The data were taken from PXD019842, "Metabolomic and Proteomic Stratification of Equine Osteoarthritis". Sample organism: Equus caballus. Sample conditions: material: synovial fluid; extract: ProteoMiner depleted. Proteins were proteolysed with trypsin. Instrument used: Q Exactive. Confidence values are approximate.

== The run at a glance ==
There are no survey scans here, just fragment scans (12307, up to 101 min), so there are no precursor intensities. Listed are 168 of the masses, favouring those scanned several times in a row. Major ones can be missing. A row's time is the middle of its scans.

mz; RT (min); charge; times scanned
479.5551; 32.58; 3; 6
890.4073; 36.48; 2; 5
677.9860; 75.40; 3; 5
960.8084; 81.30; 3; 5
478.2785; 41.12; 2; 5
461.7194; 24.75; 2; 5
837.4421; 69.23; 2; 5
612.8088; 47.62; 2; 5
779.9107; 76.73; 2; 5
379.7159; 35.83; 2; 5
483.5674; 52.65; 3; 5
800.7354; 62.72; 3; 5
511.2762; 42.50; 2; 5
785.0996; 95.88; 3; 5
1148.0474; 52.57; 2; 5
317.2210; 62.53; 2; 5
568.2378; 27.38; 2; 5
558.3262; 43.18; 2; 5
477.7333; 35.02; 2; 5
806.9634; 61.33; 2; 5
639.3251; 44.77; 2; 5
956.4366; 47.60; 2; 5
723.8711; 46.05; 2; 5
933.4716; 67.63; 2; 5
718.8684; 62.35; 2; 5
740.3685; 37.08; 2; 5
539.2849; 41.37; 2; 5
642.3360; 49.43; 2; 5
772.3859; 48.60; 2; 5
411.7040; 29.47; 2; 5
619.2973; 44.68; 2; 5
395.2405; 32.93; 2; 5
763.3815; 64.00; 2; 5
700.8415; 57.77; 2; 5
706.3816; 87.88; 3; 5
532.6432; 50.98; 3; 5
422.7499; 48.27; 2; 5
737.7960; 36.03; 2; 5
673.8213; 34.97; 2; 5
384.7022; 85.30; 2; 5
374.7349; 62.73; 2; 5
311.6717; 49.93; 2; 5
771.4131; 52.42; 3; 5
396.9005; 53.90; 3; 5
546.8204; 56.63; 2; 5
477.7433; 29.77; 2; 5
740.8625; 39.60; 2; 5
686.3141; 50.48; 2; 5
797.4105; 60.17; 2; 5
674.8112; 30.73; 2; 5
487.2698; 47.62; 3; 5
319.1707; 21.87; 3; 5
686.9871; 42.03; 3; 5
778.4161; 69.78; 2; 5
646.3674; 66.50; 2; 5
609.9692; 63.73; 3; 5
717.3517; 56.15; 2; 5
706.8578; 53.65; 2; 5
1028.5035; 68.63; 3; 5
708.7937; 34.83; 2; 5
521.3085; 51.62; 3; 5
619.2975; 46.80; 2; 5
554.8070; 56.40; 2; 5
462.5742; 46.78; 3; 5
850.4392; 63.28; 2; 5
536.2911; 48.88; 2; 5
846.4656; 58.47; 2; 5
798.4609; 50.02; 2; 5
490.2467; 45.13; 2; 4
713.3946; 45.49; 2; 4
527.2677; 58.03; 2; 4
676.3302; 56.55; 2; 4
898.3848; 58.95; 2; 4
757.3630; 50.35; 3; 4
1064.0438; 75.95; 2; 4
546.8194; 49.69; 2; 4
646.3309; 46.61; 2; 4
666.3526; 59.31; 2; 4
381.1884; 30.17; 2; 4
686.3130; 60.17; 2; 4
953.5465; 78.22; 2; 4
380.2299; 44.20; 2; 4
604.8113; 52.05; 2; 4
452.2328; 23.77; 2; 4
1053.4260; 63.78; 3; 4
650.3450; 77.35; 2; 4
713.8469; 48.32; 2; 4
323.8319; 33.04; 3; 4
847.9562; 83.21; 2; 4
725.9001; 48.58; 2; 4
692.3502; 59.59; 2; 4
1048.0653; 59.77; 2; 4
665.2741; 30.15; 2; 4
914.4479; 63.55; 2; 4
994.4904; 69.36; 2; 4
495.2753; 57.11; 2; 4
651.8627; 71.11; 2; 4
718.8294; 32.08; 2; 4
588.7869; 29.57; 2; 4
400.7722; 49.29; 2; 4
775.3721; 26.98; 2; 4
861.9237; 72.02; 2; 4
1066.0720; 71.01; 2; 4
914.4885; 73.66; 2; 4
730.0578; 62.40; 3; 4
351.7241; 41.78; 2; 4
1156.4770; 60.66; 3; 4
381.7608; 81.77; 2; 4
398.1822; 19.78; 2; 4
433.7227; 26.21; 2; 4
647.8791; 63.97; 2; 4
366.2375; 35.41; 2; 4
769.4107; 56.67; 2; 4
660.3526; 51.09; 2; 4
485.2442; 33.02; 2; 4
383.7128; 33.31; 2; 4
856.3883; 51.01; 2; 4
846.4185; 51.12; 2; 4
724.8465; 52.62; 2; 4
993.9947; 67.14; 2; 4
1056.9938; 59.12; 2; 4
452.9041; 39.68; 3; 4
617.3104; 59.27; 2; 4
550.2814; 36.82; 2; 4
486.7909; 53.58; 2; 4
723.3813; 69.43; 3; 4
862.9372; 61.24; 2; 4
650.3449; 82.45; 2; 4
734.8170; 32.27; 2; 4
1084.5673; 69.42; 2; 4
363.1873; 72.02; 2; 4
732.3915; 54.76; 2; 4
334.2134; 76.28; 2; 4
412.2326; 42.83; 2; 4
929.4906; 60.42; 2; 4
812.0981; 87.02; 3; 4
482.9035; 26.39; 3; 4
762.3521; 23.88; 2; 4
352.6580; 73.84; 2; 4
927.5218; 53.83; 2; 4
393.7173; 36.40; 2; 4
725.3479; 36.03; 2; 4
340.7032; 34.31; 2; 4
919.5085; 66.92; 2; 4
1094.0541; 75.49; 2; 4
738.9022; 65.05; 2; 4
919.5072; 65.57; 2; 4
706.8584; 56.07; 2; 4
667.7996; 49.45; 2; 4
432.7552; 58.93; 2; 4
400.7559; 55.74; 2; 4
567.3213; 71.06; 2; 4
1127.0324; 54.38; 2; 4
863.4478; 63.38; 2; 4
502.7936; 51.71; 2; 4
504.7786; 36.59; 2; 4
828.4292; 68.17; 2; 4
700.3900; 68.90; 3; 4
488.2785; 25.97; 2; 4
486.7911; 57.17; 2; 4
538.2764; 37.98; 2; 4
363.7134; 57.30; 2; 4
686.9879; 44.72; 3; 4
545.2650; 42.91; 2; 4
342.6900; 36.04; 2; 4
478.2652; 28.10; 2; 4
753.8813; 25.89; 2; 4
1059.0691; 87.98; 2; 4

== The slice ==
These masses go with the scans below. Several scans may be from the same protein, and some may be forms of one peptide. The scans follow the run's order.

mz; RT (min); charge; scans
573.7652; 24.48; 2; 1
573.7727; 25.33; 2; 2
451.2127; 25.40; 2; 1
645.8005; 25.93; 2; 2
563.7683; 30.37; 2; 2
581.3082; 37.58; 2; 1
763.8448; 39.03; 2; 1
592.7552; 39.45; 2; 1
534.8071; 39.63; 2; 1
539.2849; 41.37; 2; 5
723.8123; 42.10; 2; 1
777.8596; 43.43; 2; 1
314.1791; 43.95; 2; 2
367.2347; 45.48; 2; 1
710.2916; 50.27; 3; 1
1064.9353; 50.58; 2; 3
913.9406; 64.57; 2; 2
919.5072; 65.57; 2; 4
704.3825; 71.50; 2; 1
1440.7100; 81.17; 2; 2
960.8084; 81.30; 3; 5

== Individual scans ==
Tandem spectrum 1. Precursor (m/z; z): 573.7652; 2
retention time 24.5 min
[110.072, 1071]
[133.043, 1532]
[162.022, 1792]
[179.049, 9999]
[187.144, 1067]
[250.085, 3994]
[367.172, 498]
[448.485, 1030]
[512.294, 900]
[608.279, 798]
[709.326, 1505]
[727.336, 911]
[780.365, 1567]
Ions assigned:
mz,ion
179.049,y1
250.085,y2
367.172,b4
727.336,b8
608.279,b7-H2O
709.326,b8-H2O
110.072,imm. H
133.043,imm. C(cam)
Rank 1: AAHSSTATAVAC(cam)
ID confidence: 90%
Protein: Complement C8 alpha chain (C8A, A0A5F5PQS3)

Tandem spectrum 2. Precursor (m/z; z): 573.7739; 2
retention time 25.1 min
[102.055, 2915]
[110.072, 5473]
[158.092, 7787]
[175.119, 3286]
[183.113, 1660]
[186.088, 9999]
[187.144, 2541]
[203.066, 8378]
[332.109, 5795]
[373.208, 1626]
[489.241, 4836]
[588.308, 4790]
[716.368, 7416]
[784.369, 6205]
Ions assigned:
mz,ion
175.119,y1
489.241,y4
588.308,y5
716.368,y6
203.066,b2
332.109,b3
158.092,y1-NH3
186.088,int(GQ)
102.055,imm. E
Rank 1: SDEVQVGQER
ID confidence: 99%
Protein: Complement C3 (C3, A0A9L0RG95)

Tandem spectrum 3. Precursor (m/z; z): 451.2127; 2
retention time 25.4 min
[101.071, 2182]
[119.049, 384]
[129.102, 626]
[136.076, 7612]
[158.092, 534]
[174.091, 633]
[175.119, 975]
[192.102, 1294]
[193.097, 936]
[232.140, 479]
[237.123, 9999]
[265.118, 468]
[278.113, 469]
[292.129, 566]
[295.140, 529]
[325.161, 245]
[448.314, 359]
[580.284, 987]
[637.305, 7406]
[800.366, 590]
Ions assigned:
mz,ion
175.119,y1
232.140,y2
580.284,y5
637.305,y6
800.366,y7
265.118,b2
158.092,y1-NH3
237.123,a2
278.113,int(YGG)
292.129,int(YQ)
101.071,imm. Q
136.076,imm. Y
Rank 1: TYGGYQGR
ID confidence: 99%
Protein: Hyaluronan and proteoglycan link protein 1 (HAPLN1, Q28381)

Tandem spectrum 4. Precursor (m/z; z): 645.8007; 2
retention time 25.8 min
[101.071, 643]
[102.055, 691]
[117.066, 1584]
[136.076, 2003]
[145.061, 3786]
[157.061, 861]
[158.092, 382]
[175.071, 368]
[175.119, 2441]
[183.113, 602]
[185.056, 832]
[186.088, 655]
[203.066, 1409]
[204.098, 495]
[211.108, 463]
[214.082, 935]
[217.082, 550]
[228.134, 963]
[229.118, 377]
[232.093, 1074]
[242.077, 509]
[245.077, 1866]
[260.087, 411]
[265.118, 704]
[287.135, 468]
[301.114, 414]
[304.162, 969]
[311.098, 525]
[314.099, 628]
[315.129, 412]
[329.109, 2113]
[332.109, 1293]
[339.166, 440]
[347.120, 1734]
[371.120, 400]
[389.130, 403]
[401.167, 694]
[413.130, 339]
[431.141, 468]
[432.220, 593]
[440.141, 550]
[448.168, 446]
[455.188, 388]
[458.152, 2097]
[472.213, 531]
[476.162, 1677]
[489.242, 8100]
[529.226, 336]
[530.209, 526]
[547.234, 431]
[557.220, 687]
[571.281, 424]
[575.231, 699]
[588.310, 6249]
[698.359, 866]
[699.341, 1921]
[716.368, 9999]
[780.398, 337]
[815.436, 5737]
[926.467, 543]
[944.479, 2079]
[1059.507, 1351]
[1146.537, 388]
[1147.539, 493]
Relative to scan 2, this peptide measures about 144.05 Da heavier. Shared peaks include that scan's y1, y4, y5 and y6. Shifted by that mass: scan 2's b2 to 347.120 (b4 here), b3 to 476.162 (b5 here).
Ions assigned:
mz,ion
175.119,y1
304.162,y2
432.220,y3
489.242,y4
588.310,y5
716.368,y6
815.436,y7
944.479,y8
1059.507,y9
1146.537,y10
145.061,b2
232.093,b3
347.120,b4
476.162,b5
575.231,b6
158.092,y1-NH3
287.135,y2-NH3
472.213,y4-NH3
571.281,y5-NH3
698.359,y6-H2O
699.341,y6-NH3
926.467,y8-H2O
214.082,b3-H2O
329.109,b4-H2O
458.152,b5-H2O
557.220,b6-H2O
117.066,a2
204.098,a3
448.168,a5
547.234,a6
175.071,int(SD-CO)
185.056,int(SD-H2O)
186.088,int(GQ)
203.066,int(SD)
211.108,int(EV-H2O)
217.082,int(DE-CO)
228.134,int(VQ)
229.118,int(EV)
242.077,int(GSD-H2O)
245.077,int(DE)
260.087,int(GSD)
314.099,int(SDE-H2O)
315.129,int(GQE)
332.109,int(SDE)
389.130,int(GSDE)
101.071,imm. Q
102.055,imm. E
1147.539,y10+i
Rank 1: SGSDEVQVGQER
ID confidence: 99%
Protein: Complement C3 (C3, A0A9L0RG95)

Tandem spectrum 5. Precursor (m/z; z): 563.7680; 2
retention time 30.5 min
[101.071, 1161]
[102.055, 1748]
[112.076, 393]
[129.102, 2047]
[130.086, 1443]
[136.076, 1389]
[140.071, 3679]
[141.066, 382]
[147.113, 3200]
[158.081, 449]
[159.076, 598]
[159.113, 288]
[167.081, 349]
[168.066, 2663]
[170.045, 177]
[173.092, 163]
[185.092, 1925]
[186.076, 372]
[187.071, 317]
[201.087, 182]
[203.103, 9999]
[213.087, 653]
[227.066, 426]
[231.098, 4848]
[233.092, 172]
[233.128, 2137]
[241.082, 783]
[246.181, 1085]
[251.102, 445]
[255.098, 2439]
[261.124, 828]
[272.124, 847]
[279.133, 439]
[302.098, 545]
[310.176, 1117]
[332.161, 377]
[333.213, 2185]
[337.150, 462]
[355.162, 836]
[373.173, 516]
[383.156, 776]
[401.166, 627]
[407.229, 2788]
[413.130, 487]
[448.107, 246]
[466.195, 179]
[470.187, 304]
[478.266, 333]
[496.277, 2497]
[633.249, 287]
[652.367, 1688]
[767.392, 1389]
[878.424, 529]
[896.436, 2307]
Ions assigned:
mz,ion
147.113,y1
246.181,y2
333.213,y3
496.277,y4
652.367,y6
767.392,y7
896.436,y8
231.098,b2
129.102,y1-H2O
130.086,y1-NH3
478.266,y4-H2O
878.424,y8-H2O
213.087,b2-H2O
203.103,a2
233.092,int(YS-H2O)
251.102,int(YS)
272.124,int(DGV)
302.098,int(EDG)
401.166,int(EDGV)
102.055,imm. E
136.076,imm. Y
Rank 1: TEEDGVYSVK
ID confidence: 99%
Protein: Lipocalin/cytosolic fatty-acid binding domain-containing protein (LOC100053601, A0A5F5PQP7)

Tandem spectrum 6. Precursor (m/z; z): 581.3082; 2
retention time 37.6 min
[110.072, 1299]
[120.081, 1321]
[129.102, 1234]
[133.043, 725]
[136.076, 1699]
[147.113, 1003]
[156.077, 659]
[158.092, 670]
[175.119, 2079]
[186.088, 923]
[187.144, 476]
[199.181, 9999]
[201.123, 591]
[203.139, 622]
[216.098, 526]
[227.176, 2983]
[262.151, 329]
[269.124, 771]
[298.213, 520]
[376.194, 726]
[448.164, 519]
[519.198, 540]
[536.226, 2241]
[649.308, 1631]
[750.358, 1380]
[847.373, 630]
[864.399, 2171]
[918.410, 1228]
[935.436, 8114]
Ions assigned:
mz,ion
175.119,y1
262.151,y2
376.194,y3
536.226,y4
649.308,y5
750.358,y6
864.399,y7
935.436,y8
227.176,b2
298.213,b3
158.092,y1-NH3
519.198,y4-NH3
847.373,y7-NH3
918.410,y8-NH3
199.181,a2
186.088,int(AN)
216.098,int(NT)
133.043,imm. C(cam)
Rank 1: LIANTLC(cam)NSR
ID confidence: 99%
Protein: Factor VII-activating protease (HABP2, A0A5F5PJC3)

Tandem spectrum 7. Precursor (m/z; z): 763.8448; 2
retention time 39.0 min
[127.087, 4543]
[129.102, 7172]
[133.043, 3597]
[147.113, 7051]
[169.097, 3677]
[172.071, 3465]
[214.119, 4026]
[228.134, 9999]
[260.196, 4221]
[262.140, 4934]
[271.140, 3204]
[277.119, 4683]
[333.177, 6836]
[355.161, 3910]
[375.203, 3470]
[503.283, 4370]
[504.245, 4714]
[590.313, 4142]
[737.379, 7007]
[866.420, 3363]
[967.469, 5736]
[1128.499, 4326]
Ions assigned:
mz,ion
147.113,y1
262.140,y2
333.177,y3
503.283,y5
590.313,y6
737.379,y7
866.420,y8
967.469,y9
214.119,b2
271.140,b3
129.102,y1-H2O
172.071,int(NG)
277.119,int(EF)
133.043,imm. C(cam)
Rank 1: VNGEC(cam)TEFSAVADK
ID confidence: 99%
Protein: a variant or close relative of Major allergen Equ c 1 (Q95182)

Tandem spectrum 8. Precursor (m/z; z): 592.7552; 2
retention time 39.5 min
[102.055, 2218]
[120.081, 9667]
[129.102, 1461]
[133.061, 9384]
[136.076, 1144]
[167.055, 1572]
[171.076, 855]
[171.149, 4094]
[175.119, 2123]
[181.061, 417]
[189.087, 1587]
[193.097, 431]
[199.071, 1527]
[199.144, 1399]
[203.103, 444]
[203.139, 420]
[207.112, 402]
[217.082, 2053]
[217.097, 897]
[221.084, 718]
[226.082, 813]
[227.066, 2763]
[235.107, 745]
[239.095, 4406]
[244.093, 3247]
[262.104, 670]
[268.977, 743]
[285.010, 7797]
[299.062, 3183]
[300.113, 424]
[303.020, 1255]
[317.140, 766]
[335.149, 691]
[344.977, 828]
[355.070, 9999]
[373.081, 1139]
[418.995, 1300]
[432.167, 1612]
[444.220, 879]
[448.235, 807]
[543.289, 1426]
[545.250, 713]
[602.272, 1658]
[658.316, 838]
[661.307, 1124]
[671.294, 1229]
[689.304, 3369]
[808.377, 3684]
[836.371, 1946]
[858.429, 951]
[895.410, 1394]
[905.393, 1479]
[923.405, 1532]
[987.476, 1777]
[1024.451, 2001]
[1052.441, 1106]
Ions assigned:
mz,ion
133.061,y1
262.104,y2
317.140,b2
432.167,b3
545.250,b4
602.272,b5
689.304,b6
836.371,b7
923.405,b8
1052.441,b9
244.093,y2-H2O
300.113,b2-NH3
671.294,b6-H2O
905.393,b8-H2O
661.307,a6
808.377,a7
895.410,a8
1024.451,a9
102.055,imm. E
120.081,imm. F
Rank 1: C(cam)RDLGSFSEN
ID confidence: 99%
Protein: Complement C3 (C3, A0A9L0RG95)

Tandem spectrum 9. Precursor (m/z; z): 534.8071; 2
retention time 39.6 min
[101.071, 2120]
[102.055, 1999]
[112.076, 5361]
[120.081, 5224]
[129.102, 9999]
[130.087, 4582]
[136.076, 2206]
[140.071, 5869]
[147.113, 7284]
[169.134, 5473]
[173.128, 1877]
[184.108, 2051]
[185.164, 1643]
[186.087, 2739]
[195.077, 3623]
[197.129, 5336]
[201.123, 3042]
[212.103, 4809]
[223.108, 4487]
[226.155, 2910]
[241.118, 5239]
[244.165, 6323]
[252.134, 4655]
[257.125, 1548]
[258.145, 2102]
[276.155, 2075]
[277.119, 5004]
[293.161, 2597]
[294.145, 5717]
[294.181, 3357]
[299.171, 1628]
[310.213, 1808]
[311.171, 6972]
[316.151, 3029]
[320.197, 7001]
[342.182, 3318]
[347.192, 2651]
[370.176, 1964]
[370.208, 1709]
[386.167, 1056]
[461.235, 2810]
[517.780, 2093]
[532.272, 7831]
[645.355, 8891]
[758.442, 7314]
Ions assigned:
mz,ion
147.113,y1
276.155,y2
347.192,y3
461.235,y4
532.272,y5
645.355,y6
758.442,y7
212.103,b2
311.171,b3
129.102,y1-H2O
130.087,y1-NH3
258.145,y2-H2O
195.077,b2-NH3
293.161,b3-H2O
294.145,b3-NH3
184.108,a2
257.125,int(ANA)
299.171,int(LAN)
310.213,int(PVI)
370.208,int(LANA)
386.167,int(ANAE)
102.055,imm. E
Rank 1: NPVILANAEK
ID confidence: 99%
Protein: Major allergen I polypeptide chain 1-like (A0A9L0TNE5)

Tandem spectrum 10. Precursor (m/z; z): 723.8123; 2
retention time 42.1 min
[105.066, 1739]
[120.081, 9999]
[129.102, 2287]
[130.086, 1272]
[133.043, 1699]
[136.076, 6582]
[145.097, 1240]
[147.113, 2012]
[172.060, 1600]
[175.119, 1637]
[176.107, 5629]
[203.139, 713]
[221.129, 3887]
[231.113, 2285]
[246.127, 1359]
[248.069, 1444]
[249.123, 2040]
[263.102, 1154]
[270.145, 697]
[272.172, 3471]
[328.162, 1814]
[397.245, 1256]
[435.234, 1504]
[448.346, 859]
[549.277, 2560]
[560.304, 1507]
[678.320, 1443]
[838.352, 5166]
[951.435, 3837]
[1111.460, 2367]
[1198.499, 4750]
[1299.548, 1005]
Ions assigned:
mz,ion
175.119,y1
272.172,y2
435.234,y3
549.277,y4
678.320,y5
838.352,y6
951.435,y7
1111.460,y8
1198.499,y9
1299.548,y10
249.123,b2
231.113,b2-H2O
221.129,a2
248.069,int(SC(cam))
120.081,imm. F
133.043,imm. C(cam)
136.076,imm. Y
Rank 1: FTSC(cam)LC(cam)ENYPR
ID confidence: 99%
Protein: Prolactin-inducible protein homolog (PIP, F6V6R7)

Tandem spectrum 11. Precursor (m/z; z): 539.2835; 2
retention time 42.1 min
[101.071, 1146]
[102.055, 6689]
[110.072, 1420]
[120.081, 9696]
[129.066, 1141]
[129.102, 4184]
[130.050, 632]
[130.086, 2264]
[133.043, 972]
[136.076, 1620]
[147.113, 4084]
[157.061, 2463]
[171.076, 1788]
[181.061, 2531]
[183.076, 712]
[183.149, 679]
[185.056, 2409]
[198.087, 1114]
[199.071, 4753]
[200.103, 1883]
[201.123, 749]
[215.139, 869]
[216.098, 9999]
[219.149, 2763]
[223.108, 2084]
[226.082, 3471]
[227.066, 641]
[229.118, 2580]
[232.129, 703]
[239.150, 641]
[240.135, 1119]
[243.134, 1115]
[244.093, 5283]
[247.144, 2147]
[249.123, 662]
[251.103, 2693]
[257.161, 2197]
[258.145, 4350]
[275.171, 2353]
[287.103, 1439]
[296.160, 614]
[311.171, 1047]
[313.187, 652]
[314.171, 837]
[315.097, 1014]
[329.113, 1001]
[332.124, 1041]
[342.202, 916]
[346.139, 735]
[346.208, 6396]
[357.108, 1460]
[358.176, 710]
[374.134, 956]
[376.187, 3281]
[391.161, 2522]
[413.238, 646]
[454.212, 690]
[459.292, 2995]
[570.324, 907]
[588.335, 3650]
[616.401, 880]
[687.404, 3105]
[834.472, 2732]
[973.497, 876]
Ions assigned:
mz,ion
147.113,y1
275.171,y2
346.208,y3
459.292,y4
588.335,y5
687.404,y6
834.472,y7
244.093,b2
391.161,b3
129.102,y1-H2O
130.086,y1-NH3
257.161,y2-H2O
258.145,y2-NH3
570.324,y5-H2O
226.082,b2-H2O
227.066,b2-NH3
374.134,b3-NH3
216.098,a2
200.103,int(AQ)
201.123,int(VE-CO)
215.139,int(EI-CO)
219.149,int(FV-CO)
229.118,int(VE)
243.134,int(EI)
247.144,int(FV)
296.160,int(EIA-H2O)
313.187,int(IAQ)
314.171,int(EIA)
342.202,int(VEI)
358.176,int(EFV-H2O)
376.187,int(EFV)
413.238,int(VEIA)
101.071,imm. Q
102.055,imm. E
120.081,imm. F
Rank 1: NEFVEIAQK
ID confidence: 99%
Protein: a variant or close relative of Major allergen Equ c 1 (Q95182)

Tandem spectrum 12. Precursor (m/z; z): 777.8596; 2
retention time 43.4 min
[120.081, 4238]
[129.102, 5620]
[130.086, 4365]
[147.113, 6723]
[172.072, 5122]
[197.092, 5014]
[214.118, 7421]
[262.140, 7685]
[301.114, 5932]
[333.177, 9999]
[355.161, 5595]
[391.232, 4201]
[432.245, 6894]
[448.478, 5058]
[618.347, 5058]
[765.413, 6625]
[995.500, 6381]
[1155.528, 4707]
Ions assigned:
mz,ion
147.113,y1
262.140,y2
333.177,y3
432.245,y4
618.347,y6
765.413,y7
995.500,y9
1155.528,y10
214.118,b2
129.102,y1-H2O
130.086,y1-NH3
197.092,b2-NH3
172.072,int(NG)
301.114,int(NGE)
120.081,imm. F
Rank 1: VNGEC(cam)TEFSVVADK
ID confidence: 99%
Protein: Lipocalin/cytosolic fatty-acid binding domain-containing protein (LOC100053601, A0A5F5PQP7)

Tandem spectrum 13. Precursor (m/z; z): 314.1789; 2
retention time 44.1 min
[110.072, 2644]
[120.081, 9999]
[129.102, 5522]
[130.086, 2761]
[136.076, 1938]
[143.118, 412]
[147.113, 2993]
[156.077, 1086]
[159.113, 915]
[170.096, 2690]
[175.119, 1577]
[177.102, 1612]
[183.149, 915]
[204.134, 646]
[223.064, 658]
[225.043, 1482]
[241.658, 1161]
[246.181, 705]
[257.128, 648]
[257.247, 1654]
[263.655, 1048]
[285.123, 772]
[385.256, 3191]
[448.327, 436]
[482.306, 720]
Ions assigned: none
Rank 1: unassigned

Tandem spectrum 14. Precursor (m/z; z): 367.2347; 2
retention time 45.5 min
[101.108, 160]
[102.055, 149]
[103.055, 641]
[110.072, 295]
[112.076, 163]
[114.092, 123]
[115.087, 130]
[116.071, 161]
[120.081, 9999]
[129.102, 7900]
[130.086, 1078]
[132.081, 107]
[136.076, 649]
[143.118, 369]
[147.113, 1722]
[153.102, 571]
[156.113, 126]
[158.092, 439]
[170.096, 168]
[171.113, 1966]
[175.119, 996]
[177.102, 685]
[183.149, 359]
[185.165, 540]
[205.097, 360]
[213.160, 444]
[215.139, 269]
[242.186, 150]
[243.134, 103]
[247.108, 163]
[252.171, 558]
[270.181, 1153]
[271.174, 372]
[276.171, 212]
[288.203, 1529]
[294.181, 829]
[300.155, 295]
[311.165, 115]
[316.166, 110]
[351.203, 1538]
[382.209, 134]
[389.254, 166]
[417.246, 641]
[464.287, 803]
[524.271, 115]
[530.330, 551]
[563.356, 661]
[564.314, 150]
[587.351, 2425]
Ions assigned:
mz,ion
147.113,y1
294.181,y2
351.203,y3
464.287,y4
563.356,y5
171.113,b2
270.181,b3
587.351,b6
129.102,y1-H2O
130.086,y1-NH3
276.171,y2-H2O
153.102,b2-H2O
252.171,b3-H2O
143.118,a2
242.186,a3
177.102,int(GF-CO)
185.165,int(VI-CO)
205.097,int(GF)
213.160,int(VI)
101.108,imm. K
120.081,imm. F
Rank 1: VAVIGFK
ID confidence: 98%
Protein: GMP synthase (glutamine-hydrolyzing) (K9KBS2)

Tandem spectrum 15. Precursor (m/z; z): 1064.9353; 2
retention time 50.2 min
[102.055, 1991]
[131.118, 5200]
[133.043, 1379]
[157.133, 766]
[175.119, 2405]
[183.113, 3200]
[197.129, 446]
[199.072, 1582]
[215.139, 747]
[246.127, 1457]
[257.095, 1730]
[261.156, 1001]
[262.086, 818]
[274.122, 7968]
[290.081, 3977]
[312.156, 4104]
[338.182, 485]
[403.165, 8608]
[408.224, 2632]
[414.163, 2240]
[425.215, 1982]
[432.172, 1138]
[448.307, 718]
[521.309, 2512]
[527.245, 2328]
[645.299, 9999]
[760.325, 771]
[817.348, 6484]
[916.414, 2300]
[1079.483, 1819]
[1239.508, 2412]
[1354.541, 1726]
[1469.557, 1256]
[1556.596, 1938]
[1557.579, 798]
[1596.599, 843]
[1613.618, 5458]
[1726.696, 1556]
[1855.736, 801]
Ions assigned:
mz,ion
175.119,y1
338.182,y2
425.215,y3
645.299,y5
760.325,y6
817.348,y7
916.414,y8
1079.483,y9
1239.508,y10
1354.541,y11
1469.557,y12
1556.596,y13
1613.618,y14
1726.696,y15
1855.736,y16
274.122,b2
403.165,b3
1596.599,y14-NH3
246.127,a2
262.086,int(C(cam)E-CO)
290.081,int(C(cam)E)
414.163,int(YSY)
102.055,imm. E
133.043,imm. C(cam)
Rank 1: LC(cam)EIGSDDC(cam)YVGDGYSYR
ID confidence: 99%
Protein: Factor VII-activating protease (HABP2, A0A5F5PJC3)

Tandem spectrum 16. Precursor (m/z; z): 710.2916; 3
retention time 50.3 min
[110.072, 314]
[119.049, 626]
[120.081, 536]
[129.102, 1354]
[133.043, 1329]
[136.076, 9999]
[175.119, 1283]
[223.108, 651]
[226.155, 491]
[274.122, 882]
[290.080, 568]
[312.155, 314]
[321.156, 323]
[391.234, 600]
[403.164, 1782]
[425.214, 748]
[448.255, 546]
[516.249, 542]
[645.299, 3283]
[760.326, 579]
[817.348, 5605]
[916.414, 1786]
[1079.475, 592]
Same neutral mass as scan 15, in a different charge state and at about the same time. The peaks in common include scan 15's b3, y1, y3, y5, y6, y7, y8 and y9.
Ions assigned:
mz,ion
175.119,y1
425.214,y3
645.299,y5
760.326,y6
817.348,y7
916.414,y8
1079.475,y9
274.122,b2
403.164,b3
516.249,b4
321.156,y2-NH3
290.080,int(C(cam)E)
133.043,imm. C(cam)
136.076,imm. Y
Rank 1: LC(cam)EIGSDDC(cam)YVGDGYSYR
ID confidence: 99%
Protein: Factor VII-activating protease (HABP2, A0A5F5PJC3)

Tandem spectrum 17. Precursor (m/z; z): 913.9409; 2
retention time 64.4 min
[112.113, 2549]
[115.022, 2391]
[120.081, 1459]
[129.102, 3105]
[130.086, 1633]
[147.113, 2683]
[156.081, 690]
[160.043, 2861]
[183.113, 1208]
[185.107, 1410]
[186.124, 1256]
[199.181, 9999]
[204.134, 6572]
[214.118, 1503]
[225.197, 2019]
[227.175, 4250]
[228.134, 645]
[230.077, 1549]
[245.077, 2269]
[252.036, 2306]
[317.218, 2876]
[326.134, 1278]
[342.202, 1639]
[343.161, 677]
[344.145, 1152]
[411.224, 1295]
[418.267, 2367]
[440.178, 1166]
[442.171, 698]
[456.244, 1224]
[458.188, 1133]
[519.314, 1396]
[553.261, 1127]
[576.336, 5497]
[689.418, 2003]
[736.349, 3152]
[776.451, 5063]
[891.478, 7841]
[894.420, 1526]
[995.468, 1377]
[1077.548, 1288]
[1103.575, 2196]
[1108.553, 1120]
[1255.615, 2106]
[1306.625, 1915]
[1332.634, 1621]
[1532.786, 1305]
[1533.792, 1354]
Ions assigned:
mz,ion
147.113,y1
736.349,y6
894.420,y8
995.468,y9
1108.553,y10
1255.615,y11
245.077,b2
344.145,b3
458.188,b4
129.102,y1-H2O
130.086,y1-NH3
326.134,b3-H2O
440.178,b4-H2O
553.261,b5-H2O
120.081,imm. F
Rank 1: EDVNIFLTGTPDDYVK as its M+1 isotope
ID confidence: 90%
Protein: Major allergen I polypeptide chain 1-like (A0A9L0TNE5)

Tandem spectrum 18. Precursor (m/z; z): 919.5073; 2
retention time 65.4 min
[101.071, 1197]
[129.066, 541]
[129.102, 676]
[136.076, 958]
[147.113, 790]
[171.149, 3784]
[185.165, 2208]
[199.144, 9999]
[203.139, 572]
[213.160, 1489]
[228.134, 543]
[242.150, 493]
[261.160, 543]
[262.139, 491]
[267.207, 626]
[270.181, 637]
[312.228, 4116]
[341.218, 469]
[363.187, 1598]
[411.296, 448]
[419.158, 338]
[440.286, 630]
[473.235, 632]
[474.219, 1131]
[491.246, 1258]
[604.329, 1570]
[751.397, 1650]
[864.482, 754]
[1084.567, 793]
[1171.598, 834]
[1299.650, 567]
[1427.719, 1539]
Ions assigned:
mz,ion
147.113,y1
262.139,y2
363.187,y3
491.246,y4
604.329,y5
751.397,y6
864.482,y7
1084.567,y9
1171.598,y10
1299.650,y11
1427.719,y13
199.144,b2
312.228,b3
411.296,b4
129.102,y1-H2O
473.235,y4-H2O
474.219,y4-NH3
171.149,a2
129.066,int(GA)
185.165,int(VL-CO)
213.160,int(VL)
228.134,int(VGA)
242.150,int(IQ)
261.160,int(LF)
270.181,int(LVG)
341.218,int(LVGA)
101.071,imm. Q
136.076,imm. Y
Rank 1: VVLVGAQSGYLFIQTDK
ID confidence: 99%
Protein: Complement C3 (C3, A0A9L0RG95)

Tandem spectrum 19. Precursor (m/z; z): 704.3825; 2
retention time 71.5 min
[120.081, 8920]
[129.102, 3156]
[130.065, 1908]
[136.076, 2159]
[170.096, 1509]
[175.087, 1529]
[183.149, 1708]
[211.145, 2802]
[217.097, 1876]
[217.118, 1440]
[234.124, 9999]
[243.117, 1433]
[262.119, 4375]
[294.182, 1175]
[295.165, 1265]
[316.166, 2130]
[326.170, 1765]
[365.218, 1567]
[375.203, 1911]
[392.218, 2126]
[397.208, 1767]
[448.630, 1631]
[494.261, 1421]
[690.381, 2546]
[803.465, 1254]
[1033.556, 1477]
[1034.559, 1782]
Ions assigned:
mz,ion
294.182,y2
365.218,y3
494.261,y4
690.381,y6
803.465,y7
1033.556,y9
262.119,b2
375.203,b3
129.102,y1-H2O
234.124,a2
183.149,int(LP-CO)
211.145,int(LP)
326.170,int(PVE)
397.208,int(PVEA)
120.081,imm. F
1034.559,y9+i
Rank 1: NFITELPVEAFK
ID confidence: 99%
Protein: Proline and arginine rich end leucine rich repeat protein (PRELP, A0A5F5PMQ1)

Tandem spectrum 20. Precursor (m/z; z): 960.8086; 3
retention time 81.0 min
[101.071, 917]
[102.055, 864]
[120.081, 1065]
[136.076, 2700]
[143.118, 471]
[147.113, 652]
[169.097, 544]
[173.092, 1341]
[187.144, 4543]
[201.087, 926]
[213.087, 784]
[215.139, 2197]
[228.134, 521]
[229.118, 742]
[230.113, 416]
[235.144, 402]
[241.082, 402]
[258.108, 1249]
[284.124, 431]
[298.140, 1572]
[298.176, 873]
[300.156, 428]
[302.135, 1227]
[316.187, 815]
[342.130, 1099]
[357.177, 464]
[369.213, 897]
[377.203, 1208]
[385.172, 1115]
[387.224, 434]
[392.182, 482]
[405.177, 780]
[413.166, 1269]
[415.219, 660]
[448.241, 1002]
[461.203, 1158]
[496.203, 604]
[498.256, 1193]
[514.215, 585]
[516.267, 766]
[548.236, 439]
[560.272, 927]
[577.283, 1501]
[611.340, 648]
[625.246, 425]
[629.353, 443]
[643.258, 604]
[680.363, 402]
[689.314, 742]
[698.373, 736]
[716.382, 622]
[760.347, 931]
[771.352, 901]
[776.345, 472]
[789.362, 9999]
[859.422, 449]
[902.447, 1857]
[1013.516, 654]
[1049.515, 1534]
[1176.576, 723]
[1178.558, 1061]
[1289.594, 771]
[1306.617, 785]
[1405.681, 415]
Ions assigned:
mz,ion
147.113,y1
377.203,y3
448.241,y4
577.283,y5
789.362,y7
902.447,y8
1049.515,y9
1178.558,y10
1306.617,y11
1405.681,y12
215.139,b2
316.187,b3
387.224,b4
516.267,b5
629.353,b6
716.382,b7
1013.516,b10
1176.576,b11
771.352,y7-H2O
1289.594,y11-NH3
298.176,b3-H2O
369.213,b4-H2O
498.256,b5-H2O
611.340,b6-H2O
698.373,b7-H2O
187.144,a2
169.097,int(PA)
173.092,int(TA)
201.087,int(AE)
213.087,int(PD)
228.134,int(VQ)
229.118,int(VE)
230.113,int(QE-CO)
258.108,int(QE)
284.124,int(TAE-H2O)
298.140,int(PAE)
300.156,int(VEA)
302.135,int(TAE)
342.130,int(PDE)
357.177,int(VQE)
385.172,int(SPAE)
392.182,int(EYV)
405.177,int(QEF)
413.166,int(PDEA)
415.219,int(ITAE)
461.203,int(PAEY)
514.215,int(PDEAT)
560.272,int(PAEYV)
643.258,int(PDEATE)
689.314,int(PAEYVE)
101.071,imm. Q
102.055,imm. E
120.081,imm. F
136.076,imm. Y
Rank 1: TITAELSPAEYVEAVQEFIPDEATEK
ID confidence: 99%
Protein: Secretoglobin family 2A member 2 (F6RVI6)

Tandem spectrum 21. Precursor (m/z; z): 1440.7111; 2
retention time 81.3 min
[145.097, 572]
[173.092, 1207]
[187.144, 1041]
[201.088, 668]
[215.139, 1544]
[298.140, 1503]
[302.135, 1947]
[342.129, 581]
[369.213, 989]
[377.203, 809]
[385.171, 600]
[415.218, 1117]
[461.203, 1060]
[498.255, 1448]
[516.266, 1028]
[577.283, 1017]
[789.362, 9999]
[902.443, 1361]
Same neutral mass as scan 20, in a different charge state and at about the same time. The peaks in common include scan 20's b2, b5, y3, y5, y7 and y8.
Ions assigned:
mz,ion
377.203,y3
577.283,y5
789.362,y7
902.443,y8
215.139,b2
516.266,b5
369.213,b4-H2O
498.255,b5-H2O
187.144,a2
145.097,int(TA-CO)
173.092,int(TA)
201.088,int(AE)
298.140,int(PAE)
302.135,int(TAE)
342.129,int(PDE)
385.171,int(SPAE)
415.218,int(ITAE)
461.203,int(PAEY)
Rank 1: TITAELSPAEYVEAVQEFIPDEATEK
ID confidence: 60%
Competing matches: other [40%]
Protein: Secretoglobin family 2A member 2 (F6RVI6), if the peptide is right

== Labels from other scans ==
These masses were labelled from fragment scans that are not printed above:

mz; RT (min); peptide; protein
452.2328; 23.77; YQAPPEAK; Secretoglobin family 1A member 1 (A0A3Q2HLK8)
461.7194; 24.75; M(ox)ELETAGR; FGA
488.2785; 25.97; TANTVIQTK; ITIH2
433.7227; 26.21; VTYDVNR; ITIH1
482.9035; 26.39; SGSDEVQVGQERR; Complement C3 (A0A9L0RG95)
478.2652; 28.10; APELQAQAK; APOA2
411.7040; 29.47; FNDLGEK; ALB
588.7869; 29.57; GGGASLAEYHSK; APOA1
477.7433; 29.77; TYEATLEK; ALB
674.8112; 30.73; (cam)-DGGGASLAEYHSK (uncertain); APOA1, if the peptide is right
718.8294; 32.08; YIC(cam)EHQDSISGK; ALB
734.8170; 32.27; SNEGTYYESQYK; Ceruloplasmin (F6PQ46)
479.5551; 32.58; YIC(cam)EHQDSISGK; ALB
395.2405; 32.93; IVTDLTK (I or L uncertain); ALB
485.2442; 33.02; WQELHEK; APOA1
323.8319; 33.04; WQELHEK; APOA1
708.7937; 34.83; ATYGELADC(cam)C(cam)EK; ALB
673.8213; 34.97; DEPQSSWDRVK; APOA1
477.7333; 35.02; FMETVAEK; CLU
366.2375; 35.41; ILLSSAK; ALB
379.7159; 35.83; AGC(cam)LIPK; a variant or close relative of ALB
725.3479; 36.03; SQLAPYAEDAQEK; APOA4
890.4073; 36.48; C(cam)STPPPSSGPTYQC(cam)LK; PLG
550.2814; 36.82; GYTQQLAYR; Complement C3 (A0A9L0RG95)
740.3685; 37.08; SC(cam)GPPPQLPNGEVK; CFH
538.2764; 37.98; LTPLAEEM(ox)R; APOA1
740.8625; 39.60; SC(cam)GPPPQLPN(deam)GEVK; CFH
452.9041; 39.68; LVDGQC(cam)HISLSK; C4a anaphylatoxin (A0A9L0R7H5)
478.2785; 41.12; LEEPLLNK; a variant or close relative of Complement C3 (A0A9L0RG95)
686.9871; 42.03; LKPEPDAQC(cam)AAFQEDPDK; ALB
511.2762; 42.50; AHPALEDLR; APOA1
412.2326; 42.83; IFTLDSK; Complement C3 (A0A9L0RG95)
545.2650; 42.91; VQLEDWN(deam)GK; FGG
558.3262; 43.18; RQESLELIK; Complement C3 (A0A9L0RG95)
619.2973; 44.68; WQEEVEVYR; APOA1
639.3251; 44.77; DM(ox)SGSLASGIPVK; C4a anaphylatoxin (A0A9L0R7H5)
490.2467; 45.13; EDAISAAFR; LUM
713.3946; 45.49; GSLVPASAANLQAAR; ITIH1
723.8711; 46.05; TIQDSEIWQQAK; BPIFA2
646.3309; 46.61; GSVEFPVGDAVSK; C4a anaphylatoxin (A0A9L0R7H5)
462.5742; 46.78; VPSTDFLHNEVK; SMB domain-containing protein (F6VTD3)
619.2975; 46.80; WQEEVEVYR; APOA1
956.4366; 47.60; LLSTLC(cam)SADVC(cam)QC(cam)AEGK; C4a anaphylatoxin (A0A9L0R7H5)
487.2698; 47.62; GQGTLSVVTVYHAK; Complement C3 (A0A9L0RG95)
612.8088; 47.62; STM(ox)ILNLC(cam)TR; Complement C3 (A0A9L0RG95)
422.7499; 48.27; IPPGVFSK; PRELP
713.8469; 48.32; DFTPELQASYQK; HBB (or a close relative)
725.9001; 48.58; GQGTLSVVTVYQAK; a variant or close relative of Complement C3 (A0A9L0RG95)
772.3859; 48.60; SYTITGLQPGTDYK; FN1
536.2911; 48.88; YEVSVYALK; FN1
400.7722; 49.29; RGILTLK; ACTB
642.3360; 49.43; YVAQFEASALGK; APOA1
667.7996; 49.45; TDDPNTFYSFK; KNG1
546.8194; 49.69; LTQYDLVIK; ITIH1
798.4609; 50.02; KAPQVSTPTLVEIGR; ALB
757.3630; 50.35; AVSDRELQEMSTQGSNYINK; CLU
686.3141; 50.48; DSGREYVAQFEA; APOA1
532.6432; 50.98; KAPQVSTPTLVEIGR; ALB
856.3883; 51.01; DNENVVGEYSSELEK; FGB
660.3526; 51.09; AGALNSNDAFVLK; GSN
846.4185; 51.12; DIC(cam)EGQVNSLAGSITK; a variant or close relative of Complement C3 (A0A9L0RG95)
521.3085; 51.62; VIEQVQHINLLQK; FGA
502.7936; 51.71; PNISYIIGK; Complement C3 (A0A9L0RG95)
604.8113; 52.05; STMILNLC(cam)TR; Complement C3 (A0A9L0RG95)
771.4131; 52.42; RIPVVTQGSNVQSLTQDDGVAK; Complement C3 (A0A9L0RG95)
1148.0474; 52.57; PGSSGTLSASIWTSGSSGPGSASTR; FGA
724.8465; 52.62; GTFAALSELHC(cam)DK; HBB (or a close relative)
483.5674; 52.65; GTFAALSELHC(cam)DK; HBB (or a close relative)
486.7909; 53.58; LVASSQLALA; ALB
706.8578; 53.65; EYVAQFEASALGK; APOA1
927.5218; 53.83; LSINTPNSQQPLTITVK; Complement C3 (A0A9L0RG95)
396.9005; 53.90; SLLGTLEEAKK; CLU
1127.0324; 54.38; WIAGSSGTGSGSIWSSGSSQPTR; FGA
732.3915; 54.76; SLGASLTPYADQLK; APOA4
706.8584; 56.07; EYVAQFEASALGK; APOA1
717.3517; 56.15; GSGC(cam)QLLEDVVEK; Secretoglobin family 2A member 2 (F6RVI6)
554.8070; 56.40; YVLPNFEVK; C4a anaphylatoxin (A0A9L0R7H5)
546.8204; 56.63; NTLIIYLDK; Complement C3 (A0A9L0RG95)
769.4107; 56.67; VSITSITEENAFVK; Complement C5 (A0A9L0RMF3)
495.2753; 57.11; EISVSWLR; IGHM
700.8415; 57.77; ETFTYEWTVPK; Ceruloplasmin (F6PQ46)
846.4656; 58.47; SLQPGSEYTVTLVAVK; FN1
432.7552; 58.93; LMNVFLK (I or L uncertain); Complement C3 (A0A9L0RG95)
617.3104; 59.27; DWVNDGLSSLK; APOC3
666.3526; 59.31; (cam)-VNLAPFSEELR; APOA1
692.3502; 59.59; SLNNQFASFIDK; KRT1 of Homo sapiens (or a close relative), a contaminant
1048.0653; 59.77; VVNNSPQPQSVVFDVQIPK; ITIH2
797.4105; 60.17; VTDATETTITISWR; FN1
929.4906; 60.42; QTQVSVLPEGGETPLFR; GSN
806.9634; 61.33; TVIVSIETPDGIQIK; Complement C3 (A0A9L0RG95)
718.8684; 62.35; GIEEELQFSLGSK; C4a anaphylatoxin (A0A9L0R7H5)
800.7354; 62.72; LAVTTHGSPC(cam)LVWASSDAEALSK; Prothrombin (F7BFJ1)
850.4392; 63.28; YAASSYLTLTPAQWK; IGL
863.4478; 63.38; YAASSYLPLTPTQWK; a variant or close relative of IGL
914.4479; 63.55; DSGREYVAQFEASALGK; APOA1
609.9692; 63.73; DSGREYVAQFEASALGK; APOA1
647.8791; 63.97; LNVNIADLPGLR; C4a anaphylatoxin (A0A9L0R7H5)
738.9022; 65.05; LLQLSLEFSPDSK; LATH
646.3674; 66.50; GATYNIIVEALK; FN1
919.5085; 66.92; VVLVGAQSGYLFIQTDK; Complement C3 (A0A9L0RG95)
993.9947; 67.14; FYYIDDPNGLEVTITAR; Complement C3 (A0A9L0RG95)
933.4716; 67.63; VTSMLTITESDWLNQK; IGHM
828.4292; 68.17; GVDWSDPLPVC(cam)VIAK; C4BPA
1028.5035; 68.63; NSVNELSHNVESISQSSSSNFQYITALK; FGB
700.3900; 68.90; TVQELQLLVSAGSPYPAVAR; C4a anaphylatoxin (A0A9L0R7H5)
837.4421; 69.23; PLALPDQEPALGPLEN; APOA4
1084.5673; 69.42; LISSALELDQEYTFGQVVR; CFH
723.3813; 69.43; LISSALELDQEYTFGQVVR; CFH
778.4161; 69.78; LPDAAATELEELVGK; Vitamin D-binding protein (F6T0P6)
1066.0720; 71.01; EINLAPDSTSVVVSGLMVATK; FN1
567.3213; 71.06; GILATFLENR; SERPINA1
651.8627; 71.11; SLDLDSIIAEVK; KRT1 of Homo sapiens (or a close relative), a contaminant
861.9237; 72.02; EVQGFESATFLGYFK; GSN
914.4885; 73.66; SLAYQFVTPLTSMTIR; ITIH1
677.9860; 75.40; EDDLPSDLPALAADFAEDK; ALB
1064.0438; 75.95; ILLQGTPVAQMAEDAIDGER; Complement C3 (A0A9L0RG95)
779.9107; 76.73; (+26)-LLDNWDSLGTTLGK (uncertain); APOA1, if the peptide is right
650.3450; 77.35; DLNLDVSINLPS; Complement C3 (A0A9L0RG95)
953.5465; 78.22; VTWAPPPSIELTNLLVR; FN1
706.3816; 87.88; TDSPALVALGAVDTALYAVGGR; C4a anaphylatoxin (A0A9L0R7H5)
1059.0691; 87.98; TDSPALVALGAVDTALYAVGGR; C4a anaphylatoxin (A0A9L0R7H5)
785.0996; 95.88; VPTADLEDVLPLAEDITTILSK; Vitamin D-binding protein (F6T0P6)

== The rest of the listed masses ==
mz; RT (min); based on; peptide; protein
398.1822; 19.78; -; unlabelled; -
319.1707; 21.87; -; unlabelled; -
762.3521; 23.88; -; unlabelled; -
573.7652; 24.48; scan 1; AAHSSTATAVAC(cam); C8A
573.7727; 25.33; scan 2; SDEVQVGQER; Complement C3 (A0A9L0RG95)
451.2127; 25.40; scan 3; TYGGYQGR; HAPLN1
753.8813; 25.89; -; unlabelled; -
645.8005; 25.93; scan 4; SGSDEVQVGQER; Complement C3 (A0A9L0RG95)
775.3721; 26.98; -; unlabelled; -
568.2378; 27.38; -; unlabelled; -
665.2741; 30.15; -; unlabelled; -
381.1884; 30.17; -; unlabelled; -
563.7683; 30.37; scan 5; TEEDGVYSVK; Lipocalin/cytosolic fatty-acid binding domain-containing protein (A0A5F5PQP7)
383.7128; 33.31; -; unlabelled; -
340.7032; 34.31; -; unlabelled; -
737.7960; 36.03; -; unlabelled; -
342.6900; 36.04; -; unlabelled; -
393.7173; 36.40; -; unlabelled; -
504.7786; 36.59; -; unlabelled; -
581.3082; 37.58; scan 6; LIANTLC(cam)NSR; HABP2
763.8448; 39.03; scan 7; VNGEC(cam)TEFSAVADK; a variant or close relative of Major allergen Equ c 1 (Q95182)
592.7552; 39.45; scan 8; C(cam)RDLGSFSEN; Complement C3 (A0A9L0RG95)
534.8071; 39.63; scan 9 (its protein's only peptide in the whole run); NPVILANAEK; Major allergen I polypeptide chain 1-like (A0A9L0TNE5) (rests on one peptide)
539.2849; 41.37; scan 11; NEFVEIAQK; a variant or close relative of Major allergen Equ c 1 (Q95182)
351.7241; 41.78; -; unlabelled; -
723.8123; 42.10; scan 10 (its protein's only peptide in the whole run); FTSC(cam)LC(cam)ENYPR; PIP (rests on one peptide)
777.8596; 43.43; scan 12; VNGEC(cam)TEFSVVADK; Lipocalin/cytosolic fatty-acid binding domain-containing protein (A0A5F5PQP7)
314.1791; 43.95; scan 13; unlabelled; -
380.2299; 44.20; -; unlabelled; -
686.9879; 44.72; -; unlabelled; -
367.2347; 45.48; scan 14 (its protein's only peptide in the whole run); VAVIGFK; GMP synthase (glutamine-hydrolyzing) (K9KBS2) (rests on one peptide)
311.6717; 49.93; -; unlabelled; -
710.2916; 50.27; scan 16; LC(cam)EIGSDDC(cam)YVGDGYSYR; HABP2
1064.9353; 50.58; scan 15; LC(cam)EIGSDDC(cam)YVGDGYSYR; HABP2
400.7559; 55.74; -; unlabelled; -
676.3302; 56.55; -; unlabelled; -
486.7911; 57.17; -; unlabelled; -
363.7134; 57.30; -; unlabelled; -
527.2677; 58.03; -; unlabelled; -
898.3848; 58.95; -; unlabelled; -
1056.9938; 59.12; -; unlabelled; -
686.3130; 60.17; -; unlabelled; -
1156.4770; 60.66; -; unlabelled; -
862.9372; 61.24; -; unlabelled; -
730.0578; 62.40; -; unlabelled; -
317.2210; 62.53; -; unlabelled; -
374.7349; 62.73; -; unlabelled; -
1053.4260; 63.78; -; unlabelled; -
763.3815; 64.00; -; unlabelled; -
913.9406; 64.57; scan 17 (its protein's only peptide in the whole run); EDVNIFLTGTPDDYVK as its M+1 isotope; Major allergen I polypeptide chain 1-like (A0A9L0TNE5) (rests on one peptide)
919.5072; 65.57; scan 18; VVLVGAQSGYLFIQTDK; Complement C3 (A0A9L0RG95)
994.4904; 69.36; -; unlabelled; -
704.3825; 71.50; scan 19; NFITELPVEAFK; PRELP
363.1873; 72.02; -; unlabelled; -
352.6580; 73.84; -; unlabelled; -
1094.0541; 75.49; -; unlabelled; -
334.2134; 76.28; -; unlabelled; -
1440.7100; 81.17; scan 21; TITAELSPAEYVEAVQEFIPDEATEK (uncertain); Secretoglobin family 2A member 2 (F6RVI6), if the peptide is right
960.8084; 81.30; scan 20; TITAELSPAEYVEAVQEFIPDEATEK; Secretoglobin family 2A member 2 (F6RVI6)
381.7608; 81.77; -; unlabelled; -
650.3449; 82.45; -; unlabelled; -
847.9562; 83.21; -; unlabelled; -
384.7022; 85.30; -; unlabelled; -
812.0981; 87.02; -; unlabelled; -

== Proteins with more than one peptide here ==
- Scans 2, 4, 8 and 18: 4 peptides of Complement C3 (C3, A0A9L0RG95). These scans cover residues 193-209, 1644-1655 and 1719-1728 of its 1736 residues.
- Scans 5 and 12: 2 peptides of Lipocalin/cytosolic fatty-acid binding domain-containing protein (LOC100053601, A0A5F5PQP7). These scans cover residues 127-150 of its 235 residues.
- Scans 6, 15 and 16: 2 peptides of Factor VII-activating protease (HABP2, A0A5F5PJC3). These scans cover residues 145-162 and 430-439 of its 519 residues.
- Scans 7 and 11: 2 peptides of Major allergen Equ c 1 (Q95182) or of its close relatives.
- Scans 9 and 17: 2 peptides of Major allergen I polypeptide chain 1-like (A0A9L0TNE5). These scans cover residues 30-45 and 53-62 of its 117 residues.